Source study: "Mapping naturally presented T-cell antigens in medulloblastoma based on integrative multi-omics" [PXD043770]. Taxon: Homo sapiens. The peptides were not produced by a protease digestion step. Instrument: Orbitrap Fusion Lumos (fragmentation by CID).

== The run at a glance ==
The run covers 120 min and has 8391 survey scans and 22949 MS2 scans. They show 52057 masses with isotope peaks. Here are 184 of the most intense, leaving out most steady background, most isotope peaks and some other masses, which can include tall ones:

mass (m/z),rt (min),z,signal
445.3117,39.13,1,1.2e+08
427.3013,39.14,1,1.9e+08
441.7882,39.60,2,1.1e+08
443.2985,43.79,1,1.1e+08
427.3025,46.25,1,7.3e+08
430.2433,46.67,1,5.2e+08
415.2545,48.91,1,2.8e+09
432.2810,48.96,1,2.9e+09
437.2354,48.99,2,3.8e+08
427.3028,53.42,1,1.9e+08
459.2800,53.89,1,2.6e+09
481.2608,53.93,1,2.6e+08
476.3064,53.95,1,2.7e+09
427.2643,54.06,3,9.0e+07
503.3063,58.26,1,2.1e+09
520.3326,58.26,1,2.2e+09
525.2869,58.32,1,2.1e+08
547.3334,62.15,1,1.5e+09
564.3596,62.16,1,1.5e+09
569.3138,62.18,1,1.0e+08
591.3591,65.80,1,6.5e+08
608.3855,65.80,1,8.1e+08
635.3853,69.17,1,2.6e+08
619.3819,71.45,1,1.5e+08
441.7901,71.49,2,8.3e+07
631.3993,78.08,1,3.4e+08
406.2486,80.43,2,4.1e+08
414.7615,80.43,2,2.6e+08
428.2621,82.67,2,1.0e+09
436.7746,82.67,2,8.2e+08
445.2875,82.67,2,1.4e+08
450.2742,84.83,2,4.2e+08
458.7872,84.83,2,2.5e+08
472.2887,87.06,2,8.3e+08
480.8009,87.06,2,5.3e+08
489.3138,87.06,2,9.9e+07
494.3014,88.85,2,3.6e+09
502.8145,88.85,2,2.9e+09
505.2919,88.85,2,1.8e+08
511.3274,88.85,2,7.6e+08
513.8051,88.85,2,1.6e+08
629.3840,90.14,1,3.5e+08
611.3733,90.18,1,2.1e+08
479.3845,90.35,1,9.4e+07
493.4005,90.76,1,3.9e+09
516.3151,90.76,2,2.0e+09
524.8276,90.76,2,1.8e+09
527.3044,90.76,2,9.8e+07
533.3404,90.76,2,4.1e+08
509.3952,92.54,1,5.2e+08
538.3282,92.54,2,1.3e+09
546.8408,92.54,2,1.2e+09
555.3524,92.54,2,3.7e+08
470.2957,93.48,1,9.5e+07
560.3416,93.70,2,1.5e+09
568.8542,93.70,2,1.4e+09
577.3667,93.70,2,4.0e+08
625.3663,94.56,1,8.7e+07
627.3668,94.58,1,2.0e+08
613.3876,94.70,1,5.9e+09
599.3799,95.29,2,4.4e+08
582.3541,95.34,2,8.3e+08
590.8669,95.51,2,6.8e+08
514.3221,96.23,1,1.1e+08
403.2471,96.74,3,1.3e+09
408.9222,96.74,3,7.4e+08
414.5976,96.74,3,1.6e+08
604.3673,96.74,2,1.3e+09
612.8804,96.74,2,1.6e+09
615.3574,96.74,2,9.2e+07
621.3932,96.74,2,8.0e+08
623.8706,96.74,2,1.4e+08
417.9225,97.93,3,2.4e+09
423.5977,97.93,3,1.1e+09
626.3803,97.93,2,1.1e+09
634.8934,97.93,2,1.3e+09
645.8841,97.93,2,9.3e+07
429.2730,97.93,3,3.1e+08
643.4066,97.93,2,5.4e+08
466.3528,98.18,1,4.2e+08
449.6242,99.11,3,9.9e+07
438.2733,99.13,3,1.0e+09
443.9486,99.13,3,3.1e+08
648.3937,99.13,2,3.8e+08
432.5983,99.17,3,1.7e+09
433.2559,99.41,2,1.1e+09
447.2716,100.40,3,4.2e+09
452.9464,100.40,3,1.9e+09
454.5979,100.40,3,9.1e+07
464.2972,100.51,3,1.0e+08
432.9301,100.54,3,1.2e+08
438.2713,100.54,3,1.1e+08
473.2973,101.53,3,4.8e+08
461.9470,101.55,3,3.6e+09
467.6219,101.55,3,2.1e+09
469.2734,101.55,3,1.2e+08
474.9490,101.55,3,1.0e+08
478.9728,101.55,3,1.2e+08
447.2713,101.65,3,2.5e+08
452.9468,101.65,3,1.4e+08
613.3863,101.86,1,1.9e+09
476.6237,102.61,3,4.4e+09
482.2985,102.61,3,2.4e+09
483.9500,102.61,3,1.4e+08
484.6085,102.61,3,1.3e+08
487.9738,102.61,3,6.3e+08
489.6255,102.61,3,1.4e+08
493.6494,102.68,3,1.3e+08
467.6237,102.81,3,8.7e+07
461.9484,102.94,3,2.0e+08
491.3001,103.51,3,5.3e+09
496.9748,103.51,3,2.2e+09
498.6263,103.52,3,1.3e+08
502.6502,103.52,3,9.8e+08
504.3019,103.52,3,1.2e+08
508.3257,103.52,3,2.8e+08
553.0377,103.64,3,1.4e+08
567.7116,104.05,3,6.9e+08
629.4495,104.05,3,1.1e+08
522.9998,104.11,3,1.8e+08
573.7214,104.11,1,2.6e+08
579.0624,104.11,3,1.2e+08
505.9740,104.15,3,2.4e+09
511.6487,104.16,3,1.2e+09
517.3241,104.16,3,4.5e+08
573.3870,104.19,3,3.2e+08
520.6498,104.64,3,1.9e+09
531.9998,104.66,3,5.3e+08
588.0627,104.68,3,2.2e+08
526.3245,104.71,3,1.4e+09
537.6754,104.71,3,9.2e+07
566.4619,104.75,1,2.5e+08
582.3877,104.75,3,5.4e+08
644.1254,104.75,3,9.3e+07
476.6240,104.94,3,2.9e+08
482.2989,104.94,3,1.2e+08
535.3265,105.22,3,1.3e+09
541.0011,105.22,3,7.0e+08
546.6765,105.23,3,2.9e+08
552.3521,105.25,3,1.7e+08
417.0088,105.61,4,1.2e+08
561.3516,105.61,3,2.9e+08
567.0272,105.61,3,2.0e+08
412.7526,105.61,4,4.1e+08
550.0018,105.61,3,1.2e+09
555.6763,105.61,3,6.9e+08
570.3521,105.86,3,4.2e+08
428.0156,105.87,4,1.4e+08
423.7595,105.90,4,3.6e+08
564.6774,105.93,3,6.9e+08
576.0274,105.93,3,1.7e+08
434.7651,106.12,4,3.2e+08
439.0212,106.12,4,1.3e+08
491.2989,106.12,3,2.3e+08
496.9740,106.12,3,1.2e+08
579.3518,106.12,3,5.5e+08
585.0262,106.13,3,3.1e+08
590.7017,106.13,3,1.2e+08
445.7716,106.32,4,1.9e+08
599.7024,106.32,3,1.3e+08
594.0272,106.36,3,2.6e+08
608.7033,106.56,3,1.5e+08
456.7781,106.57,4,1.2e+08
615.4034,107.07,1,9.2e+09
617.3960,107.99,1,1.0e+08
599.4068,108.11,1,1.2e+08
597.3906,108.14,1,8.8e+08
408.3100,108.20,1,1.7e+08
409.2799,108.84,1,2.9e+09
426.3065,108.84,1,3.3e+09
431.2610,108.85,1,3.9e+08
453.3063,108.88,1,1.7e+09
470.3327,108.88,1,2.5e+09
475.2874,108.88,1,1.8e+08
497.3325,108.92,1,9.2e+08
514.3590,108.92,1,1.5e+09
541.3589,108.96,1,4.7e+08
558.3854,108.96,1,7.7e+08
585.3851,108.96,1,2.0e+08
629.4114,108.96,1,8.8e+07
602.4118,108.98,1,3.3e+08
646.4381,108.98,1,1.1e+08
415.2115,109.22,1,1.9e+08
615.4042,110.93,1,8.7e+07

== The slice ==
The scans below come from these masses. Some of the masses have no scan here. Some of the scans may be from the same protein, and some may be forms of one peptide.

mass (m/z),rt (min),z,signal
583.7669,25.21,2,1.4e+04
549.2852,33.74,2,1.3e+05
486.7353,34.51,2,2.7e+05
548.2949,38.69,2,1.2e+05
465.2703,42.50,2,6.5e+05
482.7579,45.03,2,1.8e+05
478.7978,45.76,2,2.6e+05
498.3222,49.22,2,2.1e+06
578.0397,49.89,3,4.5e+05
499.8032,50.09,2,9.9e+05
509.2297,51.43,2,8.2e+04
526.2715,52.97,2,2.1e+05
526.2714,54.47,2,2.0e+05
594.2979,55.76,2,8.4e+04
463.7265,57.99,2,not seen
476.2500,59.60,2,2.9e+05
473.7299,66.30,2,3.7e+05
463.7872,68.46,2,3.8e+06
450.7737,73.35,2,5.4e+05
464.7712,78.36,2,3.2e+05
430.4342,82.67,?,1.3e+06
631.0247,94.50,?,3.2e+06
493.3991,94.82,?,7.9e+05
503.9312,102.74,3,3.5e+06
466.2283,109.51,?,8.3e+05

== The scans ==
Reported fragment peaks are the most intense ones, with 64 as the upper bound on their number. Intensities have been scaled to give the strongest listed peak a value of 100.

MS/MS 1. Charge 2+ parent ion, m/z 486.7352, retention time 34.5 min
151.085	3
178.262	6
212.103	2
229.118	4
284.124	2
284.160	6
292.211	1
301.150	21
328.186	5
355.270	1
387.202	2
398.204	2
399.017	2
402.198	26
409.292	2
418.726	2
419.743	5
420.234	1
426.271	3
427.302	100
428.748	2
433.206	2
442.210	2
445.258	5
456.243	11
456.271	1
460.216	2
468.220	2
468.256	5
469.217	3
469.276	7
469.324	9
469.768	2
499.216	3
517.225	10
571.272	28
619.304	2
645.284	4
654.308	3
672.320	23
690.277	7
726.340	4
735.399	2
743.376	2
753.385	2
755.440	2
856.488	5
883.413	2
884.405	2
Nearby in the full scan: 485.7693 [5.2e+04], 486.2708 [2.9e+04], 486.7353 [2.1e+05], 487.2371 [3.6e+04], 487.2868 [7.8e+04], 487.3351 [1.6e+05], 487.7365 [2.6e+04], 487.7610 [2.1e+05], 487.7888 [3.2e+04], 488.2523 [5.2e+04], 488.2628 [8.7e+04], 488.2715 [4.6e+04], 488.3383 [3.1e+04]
Fragment annotation:
m/z 301.150: y3
m/z 402.198: y4
m/z 517.225: y5
m/z 645.284: y6
m/z 229.118: b2
m/z 328.186: b3
m/z 456.243: b4
m/z 571.272: b5
m/z 672.320: b6
m/z 883.413: b8
m/z 284.124: y3-NH3
m/z 499.216: y5-H2O
m/z 726.340: y7-H2O
m/z 654.308: b6-H2O
m/z 212.103: internal PN
Potential peptides:
1) VEVQDTPNA | 99%
Protein: NADH dehydrogenase [ubiquinone] 1 alpha subcomplex assembly factor 3 (NDUFAF3, Q9BU61)

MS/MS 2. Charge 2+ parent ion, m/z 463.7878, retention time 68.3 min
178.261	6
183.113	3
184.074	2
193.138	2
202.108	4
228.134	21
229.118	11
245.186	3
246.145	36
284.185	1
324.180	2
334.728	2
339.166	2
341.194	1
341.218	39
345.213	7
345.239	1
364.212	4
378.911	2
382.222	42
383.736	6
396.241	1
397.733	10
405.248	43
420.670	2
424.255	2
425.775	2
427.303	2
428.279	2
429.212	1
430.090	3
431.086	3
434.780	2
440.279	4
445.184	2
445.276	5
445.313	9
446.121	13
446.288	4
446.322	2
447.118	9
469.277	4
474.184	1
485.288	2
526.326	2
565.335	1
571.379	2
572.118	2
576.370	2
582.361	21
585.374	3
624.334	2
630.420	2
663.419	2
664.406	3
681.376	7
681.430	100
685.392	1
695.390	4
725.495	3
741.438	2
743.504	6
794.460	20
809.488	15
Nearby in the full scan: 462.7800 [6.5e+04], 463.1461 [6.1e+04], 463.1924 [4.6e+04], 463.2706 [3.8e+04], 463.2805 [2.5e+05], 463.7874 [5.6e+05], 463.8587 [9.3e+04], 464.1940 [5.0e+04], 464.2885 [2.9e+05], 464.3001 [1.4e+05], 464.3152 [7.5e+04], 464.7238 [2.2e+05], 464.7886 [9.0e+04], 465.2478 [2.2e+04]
Fragment annotation:
m/z 246.145: y2
m/z 345.213: y3
m/z 571.379: y5
m/z 469.277: b4
m/z 582.361: b5
m/z 681.430: b6
m/z 809.488: b7
m/z 228.134: y2-H2O
m/z 229.118: y2-NH3
m/z 339.166: b3-NH3
m/z 565.335: b5-NH3
m/z 663.419: b6-H2O
m/z 664.406: b6-NH3
m/z 341.218: internal QVI
Potential peptides:
1) QQVILVQV | 95%
Protein: Fibronectin type-III domain-containing protein 3A (FNDC3A, Q9Y2H6) (or a close relative)

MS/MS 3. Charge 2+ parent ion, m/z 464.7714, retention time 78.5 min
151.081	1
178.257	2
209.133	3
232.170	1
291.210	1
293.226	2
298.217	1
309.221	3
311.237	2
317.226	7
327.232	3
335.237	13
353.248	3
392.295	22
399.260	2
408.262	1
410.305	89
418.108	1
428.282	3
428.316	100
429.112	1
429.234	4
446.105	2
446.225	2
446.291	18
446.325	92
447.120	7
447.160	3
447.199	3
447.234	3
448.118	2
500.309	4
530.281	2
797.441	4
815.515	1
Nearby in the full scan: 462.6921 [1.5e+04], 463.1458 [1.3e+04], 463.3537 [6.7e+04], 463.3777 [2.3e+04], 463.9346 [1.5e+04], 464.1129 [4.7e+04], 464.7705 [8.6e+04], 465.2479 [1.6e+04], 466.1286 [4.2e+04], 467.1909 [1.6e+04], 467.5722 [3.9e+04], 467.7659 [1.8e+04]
Fragment annotation:
m/z 399.260: y4
m/z 500.309: y5
m/z 429.234: b4
m/z 530.281: b5
m/z 797.441: b8
Potential peptides:
1) SLDLTGPLL | 45%
2) SIIDTPGIL | 25%
3) another sequence or form | 30%
More than one sequence is compatible with the scan.

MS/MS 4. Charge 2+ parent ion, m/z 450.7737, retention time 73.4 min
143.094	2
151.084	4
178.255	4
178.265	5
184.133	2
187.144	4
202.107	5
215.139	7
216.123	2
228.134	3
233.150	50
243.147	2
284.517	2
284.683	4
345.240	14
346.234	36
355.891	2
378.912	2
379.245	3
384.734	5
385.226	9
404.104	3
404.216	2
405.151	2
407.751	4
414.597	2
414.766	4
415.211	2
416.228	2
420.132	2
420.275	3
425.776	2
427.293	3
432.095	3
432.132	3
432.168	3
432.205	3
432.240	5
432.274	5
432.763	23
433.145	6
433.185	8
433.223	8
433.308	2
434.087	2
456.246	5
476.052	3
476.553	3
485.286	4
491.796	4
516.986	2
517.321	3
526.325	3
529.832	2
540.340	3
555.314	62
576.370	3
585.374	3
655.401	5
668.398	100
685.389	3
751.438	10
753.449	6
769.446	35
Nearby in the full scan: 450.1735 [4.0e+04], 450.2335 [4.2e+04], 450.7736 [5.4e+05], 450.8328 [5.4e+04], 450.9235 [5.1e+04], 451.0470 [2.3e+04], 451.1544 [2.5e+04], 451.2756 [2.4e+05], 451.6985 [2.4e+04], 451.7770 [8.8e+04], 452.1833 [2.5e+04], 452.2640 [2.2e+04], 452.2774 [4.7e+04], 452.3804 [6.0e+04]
Fragment annotation:
m/z 233.150: y2
m/z 346.234: y3
m/z 228.134: b2
m/z 456.246: b4
m/z 555.314: b5
m/z 668.398: b6
m/z 769.446: b7
m/z 215.139: y2-H2O
m/z 427.293: y4-H2O
m/z 655.401: y6-H2O
m/z 751.438: b7-H2O
Potential peptides:
1) VQVEVITI | 70%
2) IVDQVITI | 30%
More than one sequence is compatible with the scan.
Protein: Gamma-parvin (PARVG, Q9HBI0), if the peptide is right

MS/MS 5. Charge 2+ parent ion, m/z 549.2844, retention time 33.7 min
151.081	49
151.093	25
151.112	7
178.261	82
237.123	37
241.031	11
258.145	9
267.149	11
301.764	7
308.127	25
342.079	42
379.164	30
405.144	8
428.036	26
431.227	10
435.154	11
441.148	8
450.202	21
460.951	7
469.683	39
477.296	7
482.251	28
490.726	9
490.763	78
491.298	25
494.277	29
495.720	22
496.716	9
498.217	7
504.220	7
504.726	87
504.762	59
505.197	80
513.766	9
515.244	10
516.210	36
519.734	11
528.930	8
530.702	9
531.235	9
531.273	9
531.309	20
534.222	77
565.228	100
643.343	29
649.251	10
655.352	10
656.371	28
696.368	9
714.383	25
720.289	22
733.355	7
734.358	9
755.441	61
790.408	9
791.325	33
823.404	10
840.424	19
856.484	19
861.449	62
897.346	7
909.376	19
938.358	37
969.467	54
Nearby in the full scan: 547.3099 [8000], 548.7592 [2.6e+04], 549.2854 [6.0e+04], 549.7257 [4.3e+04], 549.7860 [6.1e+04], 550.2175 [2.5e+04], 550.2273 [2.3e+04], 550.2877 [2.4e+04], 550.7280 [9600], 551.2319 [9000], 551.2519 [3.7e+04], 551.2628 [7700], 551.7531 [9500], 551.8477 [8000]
Fragment annotation:
m/z 237.123: y2
m/z 840.424: y7
m/z 969.467: y8
m/z 258.145: b2
m/z 515.244: b4
m/z 643.343: b5
m/z 714.383: b6
m/z 861.449: b7
m/z 431.227: b7(2+)
m/z 504.762: b8(2+)
m/z 823.404: y7-NH3
m/z 498.217: b4-NH3
m/z 696.368: b6-H2O
m/z 494.277: internal KAFF
Potential peptides:
1) KEQEKAFFA | 99%
Protein: Nuclear factor erythroid 2-related factor 2 (NFE2L2, Q16236)

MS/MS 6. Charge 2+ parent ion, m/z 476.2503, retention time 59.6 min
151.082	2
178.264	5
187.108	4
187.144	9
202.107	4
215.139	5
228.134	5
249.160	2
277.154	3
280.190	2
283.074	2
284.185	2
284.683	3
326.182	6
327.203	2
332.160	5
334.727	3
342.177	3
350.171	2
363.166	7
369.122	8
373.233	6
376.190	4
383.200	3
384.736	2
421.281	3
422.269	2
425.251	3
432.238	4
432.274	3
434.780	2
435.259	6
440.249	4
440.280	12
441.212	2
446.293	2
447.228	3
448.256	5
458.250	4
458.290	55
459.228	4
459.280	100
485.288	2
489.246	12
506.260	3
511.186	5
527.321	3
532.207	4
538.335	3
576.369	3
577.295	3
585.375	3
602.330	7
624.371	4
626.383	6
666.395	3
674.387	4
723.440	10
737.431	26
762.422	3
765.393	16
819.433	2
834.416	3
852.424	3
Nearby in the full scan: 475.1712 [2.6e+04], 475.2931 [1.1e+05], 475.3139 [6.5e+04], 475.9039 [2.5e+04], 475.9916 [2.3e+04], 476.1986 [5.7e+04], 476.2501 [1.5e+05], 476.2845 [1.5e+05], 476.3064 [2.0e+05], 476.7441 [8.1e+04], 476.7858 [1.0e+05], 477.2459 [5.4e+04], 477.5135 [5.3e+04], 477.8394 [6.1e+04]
Fragment annotation:
m/z 342.177: y3
m/z 489.246: y4
m/z 602.330: y5
m/z 765.393: y6
m/z 383.200: y6(2+)
m/z 852.424: y7
m/z 187.108: b2
m/z 350.171: b3
m/z 834.416: b7
m/z 332.160: b3-H2O
Potential peptides:
1) VSYLFSHV | 90%
Protein: Ribose-phosphate pyrophosphokinase 1 (PRPS1, P60891) (or a close relative)
Looks chimeric with: TIAQLVHAV/2 at m/z 476.28, with b2 215.139, y3 326.182, y4 425.251, b5 527.321, y5 538.335, b6 626.383, y6 666.395, y7 737.431

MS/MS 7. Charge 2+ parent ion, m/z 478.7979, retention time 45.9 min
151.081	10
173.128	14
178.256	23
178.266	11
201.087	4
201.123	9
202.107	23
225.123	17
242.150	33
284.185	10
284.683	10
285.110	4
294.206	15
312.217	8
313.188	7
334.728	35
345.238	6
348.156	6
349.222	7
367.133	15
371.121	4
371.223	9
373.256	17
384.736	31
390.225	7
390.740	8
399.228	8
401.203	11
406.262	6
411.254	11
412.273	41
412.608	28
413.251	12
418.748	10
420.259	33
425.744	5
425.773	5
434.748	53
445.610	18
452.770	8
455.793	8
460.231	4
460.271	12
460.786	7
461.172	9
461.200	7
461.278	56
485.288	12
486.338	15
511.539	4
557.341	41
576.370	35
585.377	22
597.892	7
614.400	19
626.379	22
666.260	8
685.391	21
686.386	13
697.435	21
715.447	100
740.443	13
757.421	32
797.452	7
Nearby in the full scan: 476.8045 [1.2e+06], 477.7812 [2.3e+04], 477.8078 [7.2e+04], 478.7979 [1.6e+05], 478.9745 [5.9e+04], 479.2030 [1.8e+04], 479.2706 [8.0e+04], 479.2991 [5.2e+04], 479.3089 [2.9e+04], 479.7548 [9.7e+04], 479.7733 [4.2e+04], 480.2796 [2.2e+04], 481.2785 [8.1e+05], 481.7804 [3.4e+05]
Fragment annotation:
m/z 373.256: y3
m/z 486.338: y4
m/z 614.400: y5
m/z 715.447: y6
m/z 242.150: b2
m/z 740.443: b6
m/z 420.259: b7(2+)
m/z 697.435: y6-H2O
m/z 349.222: y6-H2O(2+)
m/z 413.251: y7-H2O(2+)
m/z 225.123: b2-NH3
m/z 411.254: b7-H2O(2+)
Potential peptides:
1) IQTQIRVV | 99%
Protein: Plasma membrane calcium-transporting ATPase 3 (ATP2B3, Q16720) (or a close relative)

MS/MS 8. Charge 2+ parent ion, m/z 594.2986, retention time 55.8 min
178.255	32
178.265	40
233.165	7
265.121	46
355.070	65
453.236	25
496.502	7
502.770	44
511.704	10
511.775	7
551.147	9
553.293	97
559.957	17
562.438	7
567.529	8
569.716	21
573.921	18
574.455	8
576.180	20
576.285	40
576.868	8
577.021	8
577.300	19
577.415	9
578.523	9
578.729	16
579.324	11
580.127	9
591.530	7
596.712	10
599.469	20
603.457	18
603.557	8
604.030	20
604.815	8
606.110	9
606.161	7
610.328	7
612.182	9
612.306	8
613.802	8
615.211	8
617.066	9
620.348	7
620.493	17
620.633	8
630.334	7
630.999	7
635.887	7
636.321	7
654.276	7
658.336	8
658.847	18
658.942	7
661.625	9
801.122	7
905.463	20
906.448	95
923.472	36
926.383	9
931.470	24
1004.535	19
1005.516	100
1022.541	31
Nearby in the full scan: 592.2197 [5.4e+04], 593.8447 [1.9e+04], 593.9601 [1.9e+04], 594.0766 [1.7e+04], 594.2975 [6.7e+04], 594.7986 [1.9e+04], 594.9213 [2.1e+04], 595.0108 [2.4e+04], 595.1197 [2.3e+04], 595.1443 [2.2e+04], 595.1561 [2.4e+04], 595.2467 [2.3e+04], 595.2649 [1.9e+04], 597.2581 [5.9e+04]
Fragment annotation:
m/z 265.121: y2
m/z 612.306: y5
m/z 931.470: y7
m/z 576.285: b4
m/z 923.472: b7
m/z 1022.541: b8
m/z 511.775: b8(2+)
m/z 905.463: b7-H2O
m/z 906.448: b7-NH3
m/z 453.236: b7-H2O(2+)
m/z 1004.535: b8-H2O
m/z 1005.516: b8-NH3
m/z 502.770: b8-H2O(2+)
Potential peptides:
1) QQYRFSIVM(ox) | 98%
Protein: Inverted formin-2 (INF2, Q27J81)

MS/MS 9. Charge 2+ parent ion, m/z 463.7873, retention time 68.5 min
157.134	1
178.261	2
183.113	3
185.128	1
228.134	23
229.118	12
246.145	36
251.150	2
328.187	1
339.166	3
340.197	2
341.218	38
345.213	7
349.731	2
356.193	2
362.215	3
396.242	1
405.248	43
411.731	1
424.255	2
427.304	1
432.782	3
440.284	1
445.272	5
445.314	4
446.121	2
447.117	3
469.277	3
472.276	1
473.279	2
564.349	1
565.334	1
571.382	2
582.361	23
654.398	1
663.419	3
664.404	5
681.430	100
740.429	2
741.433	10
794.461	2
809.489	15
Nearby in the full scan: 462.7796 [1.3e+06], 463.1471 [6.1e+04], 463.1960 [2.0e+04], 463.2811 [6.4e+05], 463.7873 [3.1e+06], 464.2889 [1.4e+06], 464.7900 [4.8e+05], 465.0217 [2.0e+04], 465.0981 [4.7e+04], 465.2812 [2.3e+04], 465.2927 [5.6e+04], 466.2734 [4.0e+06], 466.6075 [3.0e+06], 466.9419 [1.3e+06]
Same precursor as scan 2 and at about the same time. The peaks in common include scan 2's b4, b5, b6, b7, y2, y3 and y5.
Fragment annotation:
m/z 246.145: y2
m/z 345.213: y3
m/z 571.382: y5
m/z 356.193: b3
m/z 469.277: b4
m/z 582.361: b5
m/z 681.430: b6
m/z 809.489: b7
m/z 228.134: y2-H2O
m/z 229.118: y2-NH3
m/z 328.187: y3-NH3
m/z 440.284: y4-H2O
m/z 339.166: b3-NH3
m/z 564.349: b5-H2O
m/z 565.334: b5-NH3
m/z 663.419: b6-H2O
m/z 664.404: b6-NH3
m/z 341.218: internal QVI
Potential peptides:
1) QQVILVQV | 99%
Protein: Fibronectin type-III domain-containing protein 3A (FNDC3A, Q9Y2H6) (or a close relative)

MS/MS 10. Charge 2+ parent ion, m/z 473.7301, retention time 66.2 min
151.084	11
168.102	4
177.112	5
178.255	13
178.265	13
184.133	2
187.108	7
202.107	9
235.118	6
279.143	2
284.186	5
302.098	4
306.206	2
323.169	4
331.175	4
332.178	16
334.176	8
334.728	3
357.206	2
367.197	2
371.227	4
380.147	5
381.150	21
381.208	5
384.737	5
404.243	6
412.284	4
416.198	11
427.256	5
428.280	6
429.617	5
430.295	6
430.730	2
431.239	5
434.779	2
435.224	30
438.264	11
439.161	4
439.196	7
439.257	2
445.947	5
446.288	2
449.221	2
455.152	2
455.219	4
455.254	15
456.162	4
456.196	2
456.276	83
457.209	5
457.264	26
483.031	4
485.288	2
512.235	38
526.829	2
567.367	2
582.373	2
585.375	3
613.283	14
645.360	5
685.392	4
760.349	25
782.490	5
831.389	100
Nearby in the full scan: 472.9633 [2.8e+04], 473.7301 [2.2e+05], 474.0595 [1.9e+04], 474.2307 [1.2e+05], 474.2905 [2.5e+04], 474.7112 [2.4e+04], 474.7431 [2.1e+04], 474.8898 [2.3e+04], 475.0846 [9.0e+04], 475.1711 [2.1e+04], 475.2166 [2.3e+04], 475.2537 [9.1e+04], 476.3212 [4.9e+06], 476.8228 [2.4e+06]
Fragment annotation:
m/z 187.108: y2
m/z 334.176: y3
m/z 435.224: y4
m/z 645.360: y6
m/z 302.098: b3
m/z 512.235: b5
m/z 613.283: b6
m/z 760.349: b7
m/z 831.389: b8
Potential peptides:
1) GEDPITFAP | 99%
Protein: Tyrosine-protein phosphatase non-receptor type 12 (PTPN12, Q05209)

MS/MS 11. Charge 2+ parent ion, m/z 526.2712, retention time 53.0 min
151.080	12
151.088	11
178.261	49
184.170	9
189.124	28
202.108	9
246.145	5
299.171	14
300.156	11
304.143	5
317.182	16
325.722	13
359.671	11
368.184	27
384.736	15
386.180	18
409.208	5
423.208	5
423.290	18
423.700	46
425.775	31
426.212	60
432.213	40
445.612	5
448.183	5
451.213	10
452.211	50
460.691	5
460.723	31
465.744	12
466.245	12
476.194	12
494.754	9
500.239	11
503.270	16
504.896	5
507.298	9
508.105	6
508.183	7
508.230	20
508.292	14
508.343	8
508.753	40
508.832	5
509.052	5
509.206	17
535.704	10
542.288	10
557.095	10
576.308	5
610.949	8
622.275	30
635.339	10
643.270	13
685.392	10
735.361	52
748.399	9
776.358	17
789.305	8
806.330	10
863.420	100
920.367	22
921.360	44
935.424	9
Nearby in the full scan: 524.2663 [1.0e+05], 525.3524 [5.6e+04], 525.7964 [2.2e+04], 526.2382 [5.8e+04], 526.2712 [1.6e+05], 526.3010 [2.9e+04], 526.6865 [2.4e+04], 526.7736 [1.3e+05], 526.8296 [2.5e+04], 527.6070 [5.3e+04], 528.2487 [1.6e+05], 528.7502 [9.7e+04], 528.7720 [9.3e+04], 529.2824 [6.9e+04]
Fragment annotation:
m/z 189.124: y2
m/z 317.182: y3
m/z 748.399: y7
m/z 304.143: b2
m/z 451.213: b3
m/z 508.230: b4
m/z 622.275: b5
m/z 735.361: b6
m/z 368.184: b6(2+)
m/z 863.420: b7
m/z 432.213: b7(2+)
m/z 460.723: b8(2+)
m/z 299.171: y3-H2O
m/z 300.156: y3-NH3
m/z 359.671: b6-NH3(2+)
m/z 423.208: b7-H2O(2+)
m/z 423.700: b7-NH3(2+)
m/z 452.211: b8-NH3(2+)
Potential peptides:
1) RM(ox)FGNLQGL | 99%
Protein: Ceruloplasmin (CP, P00450)

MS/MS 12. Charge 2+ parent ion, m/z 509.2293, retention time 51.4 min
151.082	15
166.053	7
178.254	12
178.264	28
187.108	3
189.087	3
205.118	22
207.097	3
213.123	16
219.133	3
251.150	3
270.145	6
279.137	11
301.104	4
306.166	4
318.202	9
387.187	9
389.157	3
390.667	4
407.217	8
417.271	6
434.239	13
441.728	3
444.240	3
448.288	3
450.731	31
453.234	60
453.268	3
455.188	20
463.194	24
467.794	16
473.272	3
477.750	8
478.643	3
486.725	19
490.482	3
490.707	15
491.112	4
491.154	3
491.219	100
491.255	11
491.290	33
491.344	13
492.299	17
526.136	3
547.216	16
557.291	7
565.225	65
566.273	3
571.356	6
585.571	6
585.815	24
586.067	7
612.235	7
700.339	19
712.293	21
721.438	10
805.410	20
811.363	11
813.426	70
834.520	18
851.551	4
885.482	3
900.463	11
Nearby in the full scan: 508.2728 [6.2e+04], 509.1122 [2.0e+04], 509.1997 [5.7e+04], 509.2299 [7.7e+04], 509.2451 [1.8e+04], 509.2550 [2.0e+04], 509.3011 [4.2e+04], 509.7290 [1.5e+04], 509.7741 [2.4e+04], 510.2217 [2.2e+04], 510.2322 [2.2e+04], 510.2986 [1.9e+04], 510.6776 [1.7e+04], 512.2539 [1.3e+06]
Fragment annotation:
m/z 207.097: y2
m/z 306.166: y3
m/z 453.234: y4
m/z 565.225: b5
m/z 712.293: b6
m/z 811.363: b7
m/z 189.087: y2-H2O
m/z 547.216: b5-H2O
Potential peptides:
1) GEQSYFVST | 90%
Protein: Synemin (SYNM, O15061)

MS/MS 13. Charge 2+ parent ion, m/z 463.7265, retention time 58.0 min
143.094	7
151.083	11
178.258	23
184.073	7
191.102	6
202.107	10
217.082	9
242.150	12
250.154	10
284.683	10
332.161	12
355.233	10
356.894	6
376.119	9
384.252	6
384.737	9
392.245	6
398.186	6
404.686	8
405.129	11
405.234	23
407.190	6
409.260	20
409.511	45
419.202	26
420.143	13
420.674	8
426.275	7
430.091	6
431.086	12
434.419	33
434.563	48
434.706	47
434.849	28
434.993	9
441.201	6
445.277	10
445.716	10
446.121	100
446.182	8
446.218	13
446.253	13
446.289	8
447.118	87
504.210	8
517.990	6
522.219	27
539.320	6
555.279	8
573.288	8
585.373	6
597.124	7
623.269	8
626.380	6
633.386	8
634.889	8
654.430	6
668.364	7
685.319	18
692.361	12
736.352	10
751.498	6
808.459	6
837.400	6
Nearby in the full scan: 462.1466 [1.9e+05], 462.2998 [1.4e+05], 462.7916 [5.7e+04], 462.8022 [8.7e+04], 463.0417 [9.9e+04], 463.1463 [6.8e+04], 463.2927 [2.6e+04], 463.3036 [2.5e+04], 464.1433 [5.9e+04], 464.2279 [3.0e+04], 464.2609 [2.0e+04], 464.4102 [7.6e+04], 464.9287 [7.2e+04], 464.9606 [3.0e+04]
Fragment annotation:
m/z 191.102: y2
m/z 405.234: y4
m/z 217.082: b2
m/z 522.219: b5
m/z 623.269: b6
m/z 736.352: b7
m/z 837.400: b8
m/z 692.361: y7-H2O
m/z 504.210: b5-H2O
Potential peptides:
1) SEASFTLTA | 90%
Protein: A-kinase anchor protein 12 (AKAP12, Q02952)

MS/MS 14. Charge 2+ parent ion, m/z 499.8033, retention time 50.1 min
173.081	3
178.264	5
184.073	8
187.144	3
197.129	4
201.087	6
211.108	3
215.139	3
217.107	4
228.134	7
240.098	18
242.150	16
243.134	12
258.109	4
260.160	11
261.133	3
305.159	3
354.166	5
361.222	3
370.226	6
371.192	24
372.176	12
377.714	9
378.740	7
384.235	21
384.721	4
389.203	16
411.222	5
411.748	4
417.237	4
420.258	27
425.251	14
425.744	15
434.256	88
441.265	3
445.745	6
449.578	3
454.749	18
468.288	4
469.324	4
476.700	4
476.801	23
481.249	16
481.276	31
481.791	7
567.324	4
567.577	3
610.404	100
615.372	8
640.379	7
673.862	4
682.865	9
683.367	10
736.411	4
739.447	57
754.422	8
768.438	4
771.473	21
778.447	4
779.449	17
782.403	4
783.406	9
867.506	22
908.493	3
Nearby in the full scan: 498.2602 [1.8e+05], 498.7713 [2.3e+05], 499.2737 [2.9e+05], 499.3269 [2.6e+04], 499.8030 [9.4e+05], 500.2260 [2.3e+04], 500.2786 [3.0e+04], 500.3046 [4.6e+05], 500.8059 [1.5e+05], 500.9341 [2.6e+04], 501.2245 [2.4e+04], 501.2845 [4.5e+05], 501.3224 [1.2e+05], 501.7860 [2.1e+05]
Fragment annotation:
m/z 260.160: y2
m/z 389.203: y3
m/z 615.372: y5
m/z 771.473: y6
m/z 228.134: b2
m/z 384.235: b3
m/z 610.404: b5
m/z 739.447: b6
m/z 370.226: b6(2+)
m/z 867.506: b7
m/z 434.256: b7(2+)
m/z 242.150: y2-H2O
m/z 243.134: y2-NH3
m/z 371.192: y3-H2O
m/z 372.176: y3-NH3
m/z 441.265: y7-H2O(2+)
m/z 211.108: b2-NH3
m/z 361.222: b6-H2O(2+)
m/z 425.251: b7-H2O(2+)
m/z 425.744: b7-NH3(2+)
m/z 240.098: internal EQ-H2O
m/z 258.109: internal EQ
Potential peptides:
1) VQRLIEQI | 99%
Protein: Serine/threonine-protein phosphatase 6 regulatory subunit 1 (PPP6R1, Q9UPN7)

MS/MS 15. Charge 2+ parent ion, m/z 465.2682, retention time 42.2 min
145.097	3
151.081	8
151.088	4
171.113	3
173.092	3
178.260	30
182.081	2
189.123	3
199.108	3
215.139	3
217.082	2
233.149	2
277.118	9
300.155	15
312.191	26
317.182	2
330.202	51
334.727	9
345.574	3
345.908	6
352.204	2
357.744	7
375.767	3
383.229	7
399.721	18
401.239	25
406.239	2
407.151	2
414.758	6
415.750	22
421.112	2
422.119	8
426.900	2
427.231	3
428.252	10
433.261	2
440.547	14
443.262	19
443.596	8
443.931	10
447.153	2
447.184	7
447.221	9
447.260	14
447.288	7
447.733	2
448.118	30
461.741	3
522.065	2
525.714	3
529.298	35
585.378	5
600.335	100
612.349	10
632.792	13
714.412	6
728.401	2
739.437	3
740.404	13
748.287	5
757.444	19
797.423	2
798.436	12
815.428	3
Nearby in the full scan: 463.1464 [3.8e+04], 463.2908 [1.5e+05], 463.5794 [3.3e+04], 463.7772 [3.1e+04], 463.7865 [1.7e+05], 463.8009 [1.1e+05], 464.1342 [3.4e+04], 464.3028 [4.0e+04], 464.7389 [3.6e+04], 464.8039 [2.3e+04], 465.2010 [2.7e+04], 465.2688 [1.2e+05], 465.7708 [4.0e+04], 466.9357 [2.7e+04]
Fragment annotation:
m/z 233.149: y2
m/z 330.202: y3
m/z 401.239: y4
m/z 757.444: y7
m/z 173.092: b2
m/z 529.298: b5
m/z 600.335: b6
m/z 798.436: b8
m/z 399.721: b8(2+)
m/z 215.139: y2-H2O
m/z 312.191: y3-H2O
m/z 383.229: y4-H2O
m/z 739.437: y7-H2O
m/z 145.097: a2
m/z 171.113: internal PT-CO
m/z 199.108: internal PT
m/z 300.155: internal DIA
m/z 428.252: internal AKDI
Potential peptides:
1) TAKDIAPTL | 95%
Protein: Haptoglobin (HP, P00738) (or a close relative)

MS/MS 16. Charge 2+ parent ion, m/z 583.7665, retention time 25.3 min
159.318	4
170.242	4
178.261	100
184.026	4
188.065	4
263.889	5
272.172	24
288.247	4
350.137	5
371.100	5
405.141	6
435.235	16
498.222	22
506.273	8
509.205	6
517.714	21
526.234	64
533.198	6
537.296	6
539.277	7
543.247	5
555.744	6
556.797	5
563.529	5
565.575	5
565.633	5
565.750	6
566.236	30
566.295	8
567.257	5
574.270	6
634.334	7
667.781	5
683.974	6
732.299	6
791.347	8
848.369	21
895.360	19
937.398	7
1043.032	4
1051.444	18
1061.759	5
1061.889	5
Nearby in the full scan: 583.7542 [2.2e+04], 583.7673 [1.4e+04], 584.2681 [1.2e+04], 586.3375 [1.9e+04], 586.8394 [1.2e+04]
Fragment annotation:
m/z 272.172: y2
m/z 435.235: y3
m/z 506.273: y4
m/z 634.334: y5
m/z 405.141: b3
m/z 533.198: b4
m/z 732.299: b6
m/z 895.360: b7
m/z 526.234: b8(2+)
m/z 517.714: b8-NH3(2+)
Potential peptides:
1) M(ox)EQQQAYRP | 99%
Protein: Heterogeneous nuclear ribonucleoprotein U-like protein 1 (HNRNPUL1, Q9BUJ2)

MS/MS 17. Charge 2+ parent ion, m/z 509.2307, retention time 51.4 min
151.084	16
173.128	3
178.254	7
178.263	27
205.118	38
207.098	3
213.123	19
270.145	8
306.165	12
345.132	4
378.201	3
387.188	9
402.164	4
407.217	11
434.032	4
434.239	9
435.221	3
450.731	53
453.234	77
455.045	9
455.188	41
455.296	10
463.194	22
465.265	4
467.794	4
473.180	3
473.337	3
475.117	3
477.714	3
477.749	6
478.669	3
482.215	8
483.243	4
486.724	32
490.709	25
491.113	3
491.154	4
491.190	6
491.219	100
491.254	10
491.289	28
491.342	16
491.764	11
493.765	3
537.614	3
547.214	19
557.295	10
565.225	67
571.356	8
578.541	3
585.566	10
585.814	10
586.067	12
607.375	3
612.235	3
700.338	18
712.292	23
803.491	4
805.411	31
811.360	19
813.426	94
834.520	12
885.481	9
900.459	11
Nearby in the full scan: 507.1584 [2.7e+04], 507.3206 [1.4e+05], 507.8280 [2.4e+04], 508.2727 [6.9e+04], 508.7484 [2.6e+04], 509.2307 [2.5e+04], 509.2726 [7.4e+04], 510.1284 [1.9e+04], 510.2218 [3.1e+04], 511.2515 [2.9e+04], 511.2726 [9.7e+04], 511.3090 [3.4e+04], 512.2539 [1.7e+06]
The same precursor as scan 12 and at about the same time. Shared peaks include that scan's b5, b6, b7, y2, y3 and y4.
Fragment annotation:
m/z 207.098: y2
m/z 306.165: y3
m/z 453.234: y4
m/z 402.164: b4
m/z 565.225: b5
m/z 712.292: b6
m/z 811.360: b7
m/z 435.221: y4-H2O
m/z 547.214: b5-H2O
Potential peptides:
1) GEQSYFVST | 98%
Protein: Synemin (SYNM, O15061)

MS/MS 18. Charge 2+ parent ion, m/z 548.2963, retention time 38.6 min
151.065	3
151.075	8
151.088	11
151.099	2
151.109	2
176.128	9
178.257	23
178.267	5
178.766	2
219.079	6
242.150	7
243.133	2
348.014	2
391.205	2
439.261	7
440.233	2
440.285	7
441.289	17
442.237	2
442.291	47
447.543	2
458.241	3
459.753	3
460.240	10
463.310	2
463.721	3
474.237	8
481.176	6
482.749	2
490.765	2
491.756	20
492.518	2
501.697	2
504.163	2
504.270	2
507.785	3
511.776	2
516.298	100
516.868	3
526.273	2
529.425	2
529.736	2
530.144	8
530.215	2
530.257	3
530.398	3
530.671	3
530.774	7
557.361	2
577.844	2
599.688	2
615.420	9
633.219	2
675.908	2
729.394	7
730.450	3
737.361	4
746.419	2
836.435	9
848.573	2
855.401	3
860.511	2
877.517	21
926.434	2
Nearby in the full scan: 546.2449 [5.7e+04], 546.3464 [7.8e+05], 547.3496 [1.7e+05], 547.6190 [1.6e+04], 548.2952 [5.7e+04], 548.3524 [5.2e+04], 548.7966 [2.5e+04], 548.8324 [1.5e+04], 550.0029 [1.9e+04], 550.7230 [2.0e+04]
Fragment annotation:
m/z 615.420: y5
m/z 730.450: y6
m/z 877.517: y7
m/z 439.261: y7(2+)
m/z 219.079: b2
m/z 481.176: b4
m/z 737.361: b6
m/z 836.435: b7
m/z 482.749: b8(2+)
m/z 242.150: y2-H2O
m/z 243.133: y2-NH3
m/z 504.270: y8-NH3(2+)
m/z 474.237: b8-NH3(2+)
m/z 516.298: precursor-CH4SO(2+)
Potential peptides:
1) AM(ox)FDKKVQL | 99%
Protein: Synemin (SYNM, O15061)

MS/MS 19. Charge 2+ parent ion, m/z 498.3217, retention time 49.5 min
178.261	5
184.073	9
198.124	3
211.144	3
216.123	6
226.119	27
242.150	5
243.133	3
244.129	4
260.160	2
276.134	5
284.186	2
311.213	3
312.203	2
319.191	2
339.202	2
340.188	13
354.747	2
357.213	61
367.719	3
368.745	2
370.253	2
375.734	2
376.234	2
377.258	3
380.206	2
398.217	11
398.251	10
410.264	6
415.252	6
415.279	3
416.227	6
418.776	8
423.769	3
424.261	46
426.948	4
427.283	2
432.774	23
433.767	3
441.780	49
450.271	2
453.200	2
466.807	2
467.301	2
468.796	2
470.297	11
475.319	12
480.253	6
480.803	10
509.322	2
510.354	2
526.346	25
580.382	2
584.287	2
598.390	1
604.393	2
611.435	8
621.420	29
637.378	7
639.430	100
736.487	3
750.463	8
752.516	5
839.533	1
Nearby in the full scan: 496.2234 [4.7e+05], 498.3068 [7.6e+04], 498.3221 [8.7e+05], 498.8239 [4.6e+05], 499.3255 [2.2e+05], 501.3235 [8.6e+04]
Fragment annotation:
m/z 260.160: y2
m/z 357.213: y3
m/z 470.297: y4
m/z 598.390: y5
m/z 839.533: y7
m/z 398.251: b3
m/z 526.346: b4
m/z 639.430: b5
m/z 736.487: b6
m/z 368.745: b6(2+)
m/z 432.774: b7(2+)
m/z 242.150: y2-H2O
m/z 243.133: y2-NH3
m/z 339.202: y3-H2O
m/z 340.188: y3-NH3
m/z 509.322: b4-NH3
m/z 621.420: b5-H2O
m/z 311.213: b5-H2O(2+)
m/z 423.769: b7-H2O(2+)
m/z 424.261: b7-NH3(2+)
m/z 370.253: a3
m/z 611.435: a5
m/z 198.124: internal PQ-CO
m/z 211.144: internal LP
m/z 226.119: internal PQ
m/z 467.301: internal KLPQ
Potential peptides:
1) RQLKLPQI | 99%
Protein: Charged multivesicular body protein 2a (CHMP2A, O43633)

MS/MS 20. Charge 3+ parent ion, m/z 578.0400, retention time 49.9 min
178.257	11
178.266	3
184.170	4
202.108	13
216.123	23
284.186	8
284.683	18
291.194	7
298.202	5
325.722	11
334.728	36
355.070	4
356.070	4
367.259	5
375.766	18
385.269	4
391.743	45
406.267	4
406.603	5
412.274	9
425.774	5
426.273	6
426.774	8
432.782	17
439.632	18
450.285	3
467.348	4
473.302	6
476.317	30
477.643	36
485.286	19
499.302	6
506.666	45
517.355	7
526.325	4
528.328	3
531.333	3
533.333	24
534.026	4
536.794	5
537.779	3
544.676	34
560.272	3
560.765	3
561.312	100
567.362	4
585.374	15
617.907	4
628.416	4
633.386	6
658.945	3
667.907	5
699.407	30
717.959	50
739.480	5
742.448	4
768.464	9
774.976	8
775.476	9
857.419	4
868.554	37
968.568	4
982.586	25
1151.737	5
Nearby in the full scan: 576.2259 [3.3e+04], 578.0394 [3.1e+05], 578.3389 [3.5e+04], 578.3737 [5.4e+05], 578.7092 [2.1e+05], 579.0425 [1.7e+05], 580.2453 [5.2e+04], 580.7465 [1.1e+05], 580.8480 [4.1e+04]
Fragment annotation: none made
Potential peptides: unidentified

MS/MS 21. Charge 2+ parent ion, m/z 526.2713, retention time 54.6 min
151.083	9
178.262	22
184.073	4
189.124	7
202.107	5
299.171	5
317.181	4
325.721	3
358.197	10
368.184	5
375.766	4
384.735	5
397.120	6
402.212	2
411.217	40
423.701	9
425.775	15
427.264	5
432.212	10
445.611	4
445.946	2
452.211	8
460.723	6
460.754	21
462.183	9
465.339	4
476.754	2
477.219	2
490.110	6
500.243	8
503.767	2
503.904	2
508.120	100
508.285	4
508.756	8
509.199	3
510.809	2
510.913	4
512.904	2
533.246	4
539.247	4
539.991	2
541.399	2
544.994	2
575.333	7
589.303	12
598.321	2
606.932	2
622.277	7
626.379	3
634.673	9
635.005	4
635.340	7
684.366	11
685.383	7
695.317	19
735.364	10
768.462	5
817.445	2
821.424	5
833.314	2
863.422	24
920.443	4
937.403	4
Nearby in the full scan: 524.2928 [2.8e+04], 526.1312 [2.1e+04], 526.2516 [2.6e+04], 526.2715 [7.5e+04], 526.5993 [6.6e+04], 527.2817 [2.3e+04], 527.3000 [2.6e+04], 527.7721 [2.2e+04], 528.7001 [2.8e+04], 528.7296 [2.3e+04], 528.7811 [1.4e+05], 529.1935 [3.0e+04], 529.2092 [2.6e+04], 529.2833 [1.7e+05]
Same precursor as scan 11, but 2 min later. The peaks in common include scan 11's b5, b6, b6(2+), b7, b7(2+), b8(2+), y2 and y3.
Fragment annotation:
m/z 189.124: y2
m/z 317.181: y3
m/z 622.277: b5
m/z 735.364: b6
m/z 368.184: b6(2+)
m/z 863.422: b7
m/z 432.212: b7(2+)
m/z 920.443: b8
m/z 460.723: b8(2+)
m/z 299.171: y3-H2O
m/z 423.701: b7-NH3(2+)
m/z 452.211: b8-NH3(2+)
Potential peptides:
1) RM(ox)FGNLQGL | 98%
Protein: Ceruloplasmin (CP, P00450)

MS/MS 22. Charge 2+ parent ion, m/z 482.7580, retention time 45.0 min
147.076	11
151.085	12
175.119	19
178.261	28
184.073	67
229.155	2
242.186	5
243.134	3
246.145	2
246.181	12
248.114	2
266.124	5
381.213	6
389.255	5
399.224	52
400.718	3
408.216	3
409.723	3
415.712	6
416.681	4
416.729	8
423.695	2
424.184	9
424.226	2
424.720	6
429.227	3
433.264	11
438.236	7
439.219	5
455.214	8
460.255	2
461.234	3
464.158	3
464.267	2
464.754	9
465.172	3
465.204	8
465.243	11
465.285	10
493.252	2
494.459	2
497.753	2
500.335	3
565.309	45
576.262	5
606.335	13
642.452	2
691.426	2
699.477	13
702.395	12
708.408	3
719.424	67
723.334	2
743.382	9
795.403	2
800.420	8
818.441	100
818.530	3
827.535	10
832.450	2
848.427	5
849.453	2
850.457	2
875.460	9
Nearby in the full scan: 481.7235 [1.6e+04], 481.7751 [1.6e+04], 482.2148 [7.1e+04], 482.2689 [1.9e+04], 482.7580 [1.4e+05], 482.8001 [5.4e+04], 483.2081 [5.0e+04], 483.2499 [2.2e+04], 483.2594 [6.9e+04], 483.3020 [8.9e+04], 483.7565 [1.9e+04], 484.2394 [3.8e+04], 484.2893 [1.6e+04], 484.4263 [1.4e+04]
Fragment annotation:
m/z 147.076: y2
m/z 246.145: y3
m/z 461.234: y5
m/z 576.262: y6
m/z 723.334: y7
m/z 242.186: b2
m/z 389.255: b3
m/z 818.441: b7
m/z 409.723: b7(2+)
m/z 875.460: b8
m/z 438.236: b8(2+)
m/z 400.718: b7-H2O(2+)
m/z 429.227: b8-H2O(2+)
Potential peptides:
1) KLFDNTVGA | 99%
Protein: Transmembrane protein 223 (TMEM223, A0PJW6)
Looks chimeric with: HQINLIKV/2 at m/z 482.80, with y2 246.181, b2 266.124, b4 493.252, b5 606.335, y6 699.477, b6 719.424, y7 827.535

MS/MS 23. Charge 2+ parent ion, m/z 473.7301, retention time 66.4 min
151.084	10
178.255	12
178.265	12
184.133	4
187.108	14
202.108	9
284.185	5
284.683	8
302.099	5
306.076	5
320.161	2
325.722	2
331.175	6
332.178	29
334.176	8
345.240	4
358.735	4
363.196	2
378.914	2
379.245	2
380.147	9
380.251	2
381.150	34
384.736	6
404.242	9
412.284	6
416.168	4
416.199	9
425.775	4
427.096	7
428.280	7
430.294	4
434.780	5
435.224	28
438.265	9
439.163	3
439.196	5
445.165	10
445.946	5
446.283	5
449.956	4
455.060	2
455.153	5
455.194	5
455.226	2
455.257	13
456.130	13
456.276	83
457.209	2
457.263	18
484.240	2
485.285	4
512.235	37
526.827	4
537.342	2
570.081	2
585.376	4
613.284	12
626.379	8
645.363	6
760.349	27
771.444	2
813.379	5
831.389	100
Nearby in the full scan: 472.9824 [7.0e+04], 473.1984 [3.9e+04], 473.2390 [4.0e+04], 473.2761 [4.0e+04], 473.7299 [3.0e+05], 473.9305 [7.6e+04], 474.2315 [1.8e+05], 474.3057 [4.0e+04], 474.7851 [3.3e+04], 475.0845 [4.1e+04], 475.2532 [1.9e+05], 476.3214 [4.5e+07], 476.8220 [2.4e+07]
The same precursor as scan 10 and at about the same time. Recurring here: scan 10's b5, b6, b7, b8, y2, y3, y4 and y6.
Fragment annotation:
m/z 187.108: y2
m/z 334.176: y3
m/z 435.224: y4
m/z 645.363: y6
m/z 302.099: b3
m/z 512.235: b5
m/z 613.284: b6
m/z 760.349: b7
m/z 831.389: b8
m/z 813.379: b8-H2O
m/z 484.240: a5
m/z 320.161: internal TFA
Potential peptides:
1) GEDPITFAP | 99%
Protein: Tyrosine-protein phosphatase non-receptor type 12 (PTPN12, Q05209)

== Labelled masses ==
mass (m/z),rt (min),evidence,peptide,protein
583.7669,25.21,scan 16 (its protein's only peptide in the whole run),M(ox)EQQQAYRP,HNRNPUL1 (rests on one peptide)
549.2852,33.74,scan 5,KEQEKAFFA,NFE2L2
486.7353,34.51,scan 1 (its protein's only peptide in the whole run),VEVQDTPNA,NDUFAF3 (rests on one peptide)
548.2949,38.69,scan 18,AM(ox)FDKKVQL,SYNM
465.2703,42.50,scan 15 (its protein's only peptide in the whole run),TAKDIAPTL,HP (or a close relative) (rests on one peptide)
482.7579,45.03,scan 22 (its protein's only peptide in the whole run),KLFDNTVGA,TMEM223 (rests on one peptide)
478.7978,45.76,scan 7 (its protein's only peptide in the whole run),IQTQIRVV,ATP2B3 (or a close relative) (rests on one peptide)
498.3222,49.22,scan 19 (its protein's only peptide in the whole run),RQLKLPQI,CHMP2A (rests on one peptide)
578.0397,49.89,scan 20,no label,-
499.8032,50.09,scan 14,VQRLIEQI,PPP6R1
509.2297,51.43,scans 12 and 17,GEQSYFVST,SYNM
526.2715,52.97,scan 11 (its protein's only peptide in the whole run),RM(ox)FGNLQGL,CP (rests on one peptide)
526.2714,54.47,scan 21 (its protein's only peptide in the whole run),RM(ox)FGNLQGL,CP (rests on one peptide)
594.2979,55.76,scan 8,QQYRFSIVM(ox),INF2
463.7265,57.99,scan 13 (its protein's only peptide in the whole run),SEASFTLTA,AKAP12 (rests on one peptide)
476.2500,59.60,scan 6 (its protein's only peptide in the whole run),VSYLFSHV,PRPS1 (or a close relative) (rests on one peptide)
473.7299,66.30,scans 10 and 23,GEDPITFAP,PTPN12
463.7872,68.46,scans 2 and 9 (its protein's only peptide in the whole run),QQVILVQV,FNDC3A (or a close relative) (rests on one peptide)
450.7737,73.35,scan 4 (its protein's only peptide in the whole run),VQVEVITI (uncertain),"PARVG, if the peptide is right (rests on one peptide)"
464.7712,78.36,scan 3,SLDLTGPLL (only a guess),-
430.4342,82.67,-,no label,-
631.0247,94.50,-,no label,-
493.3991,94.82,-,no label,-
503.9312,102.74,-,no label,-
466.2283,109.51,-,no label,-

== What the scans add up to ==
- Scans 12, 17 and 18: 2 peptides of Synemin (SYNM, O15061). These scans cover residues 826-834 and 1524-1532 of its 1565 residues.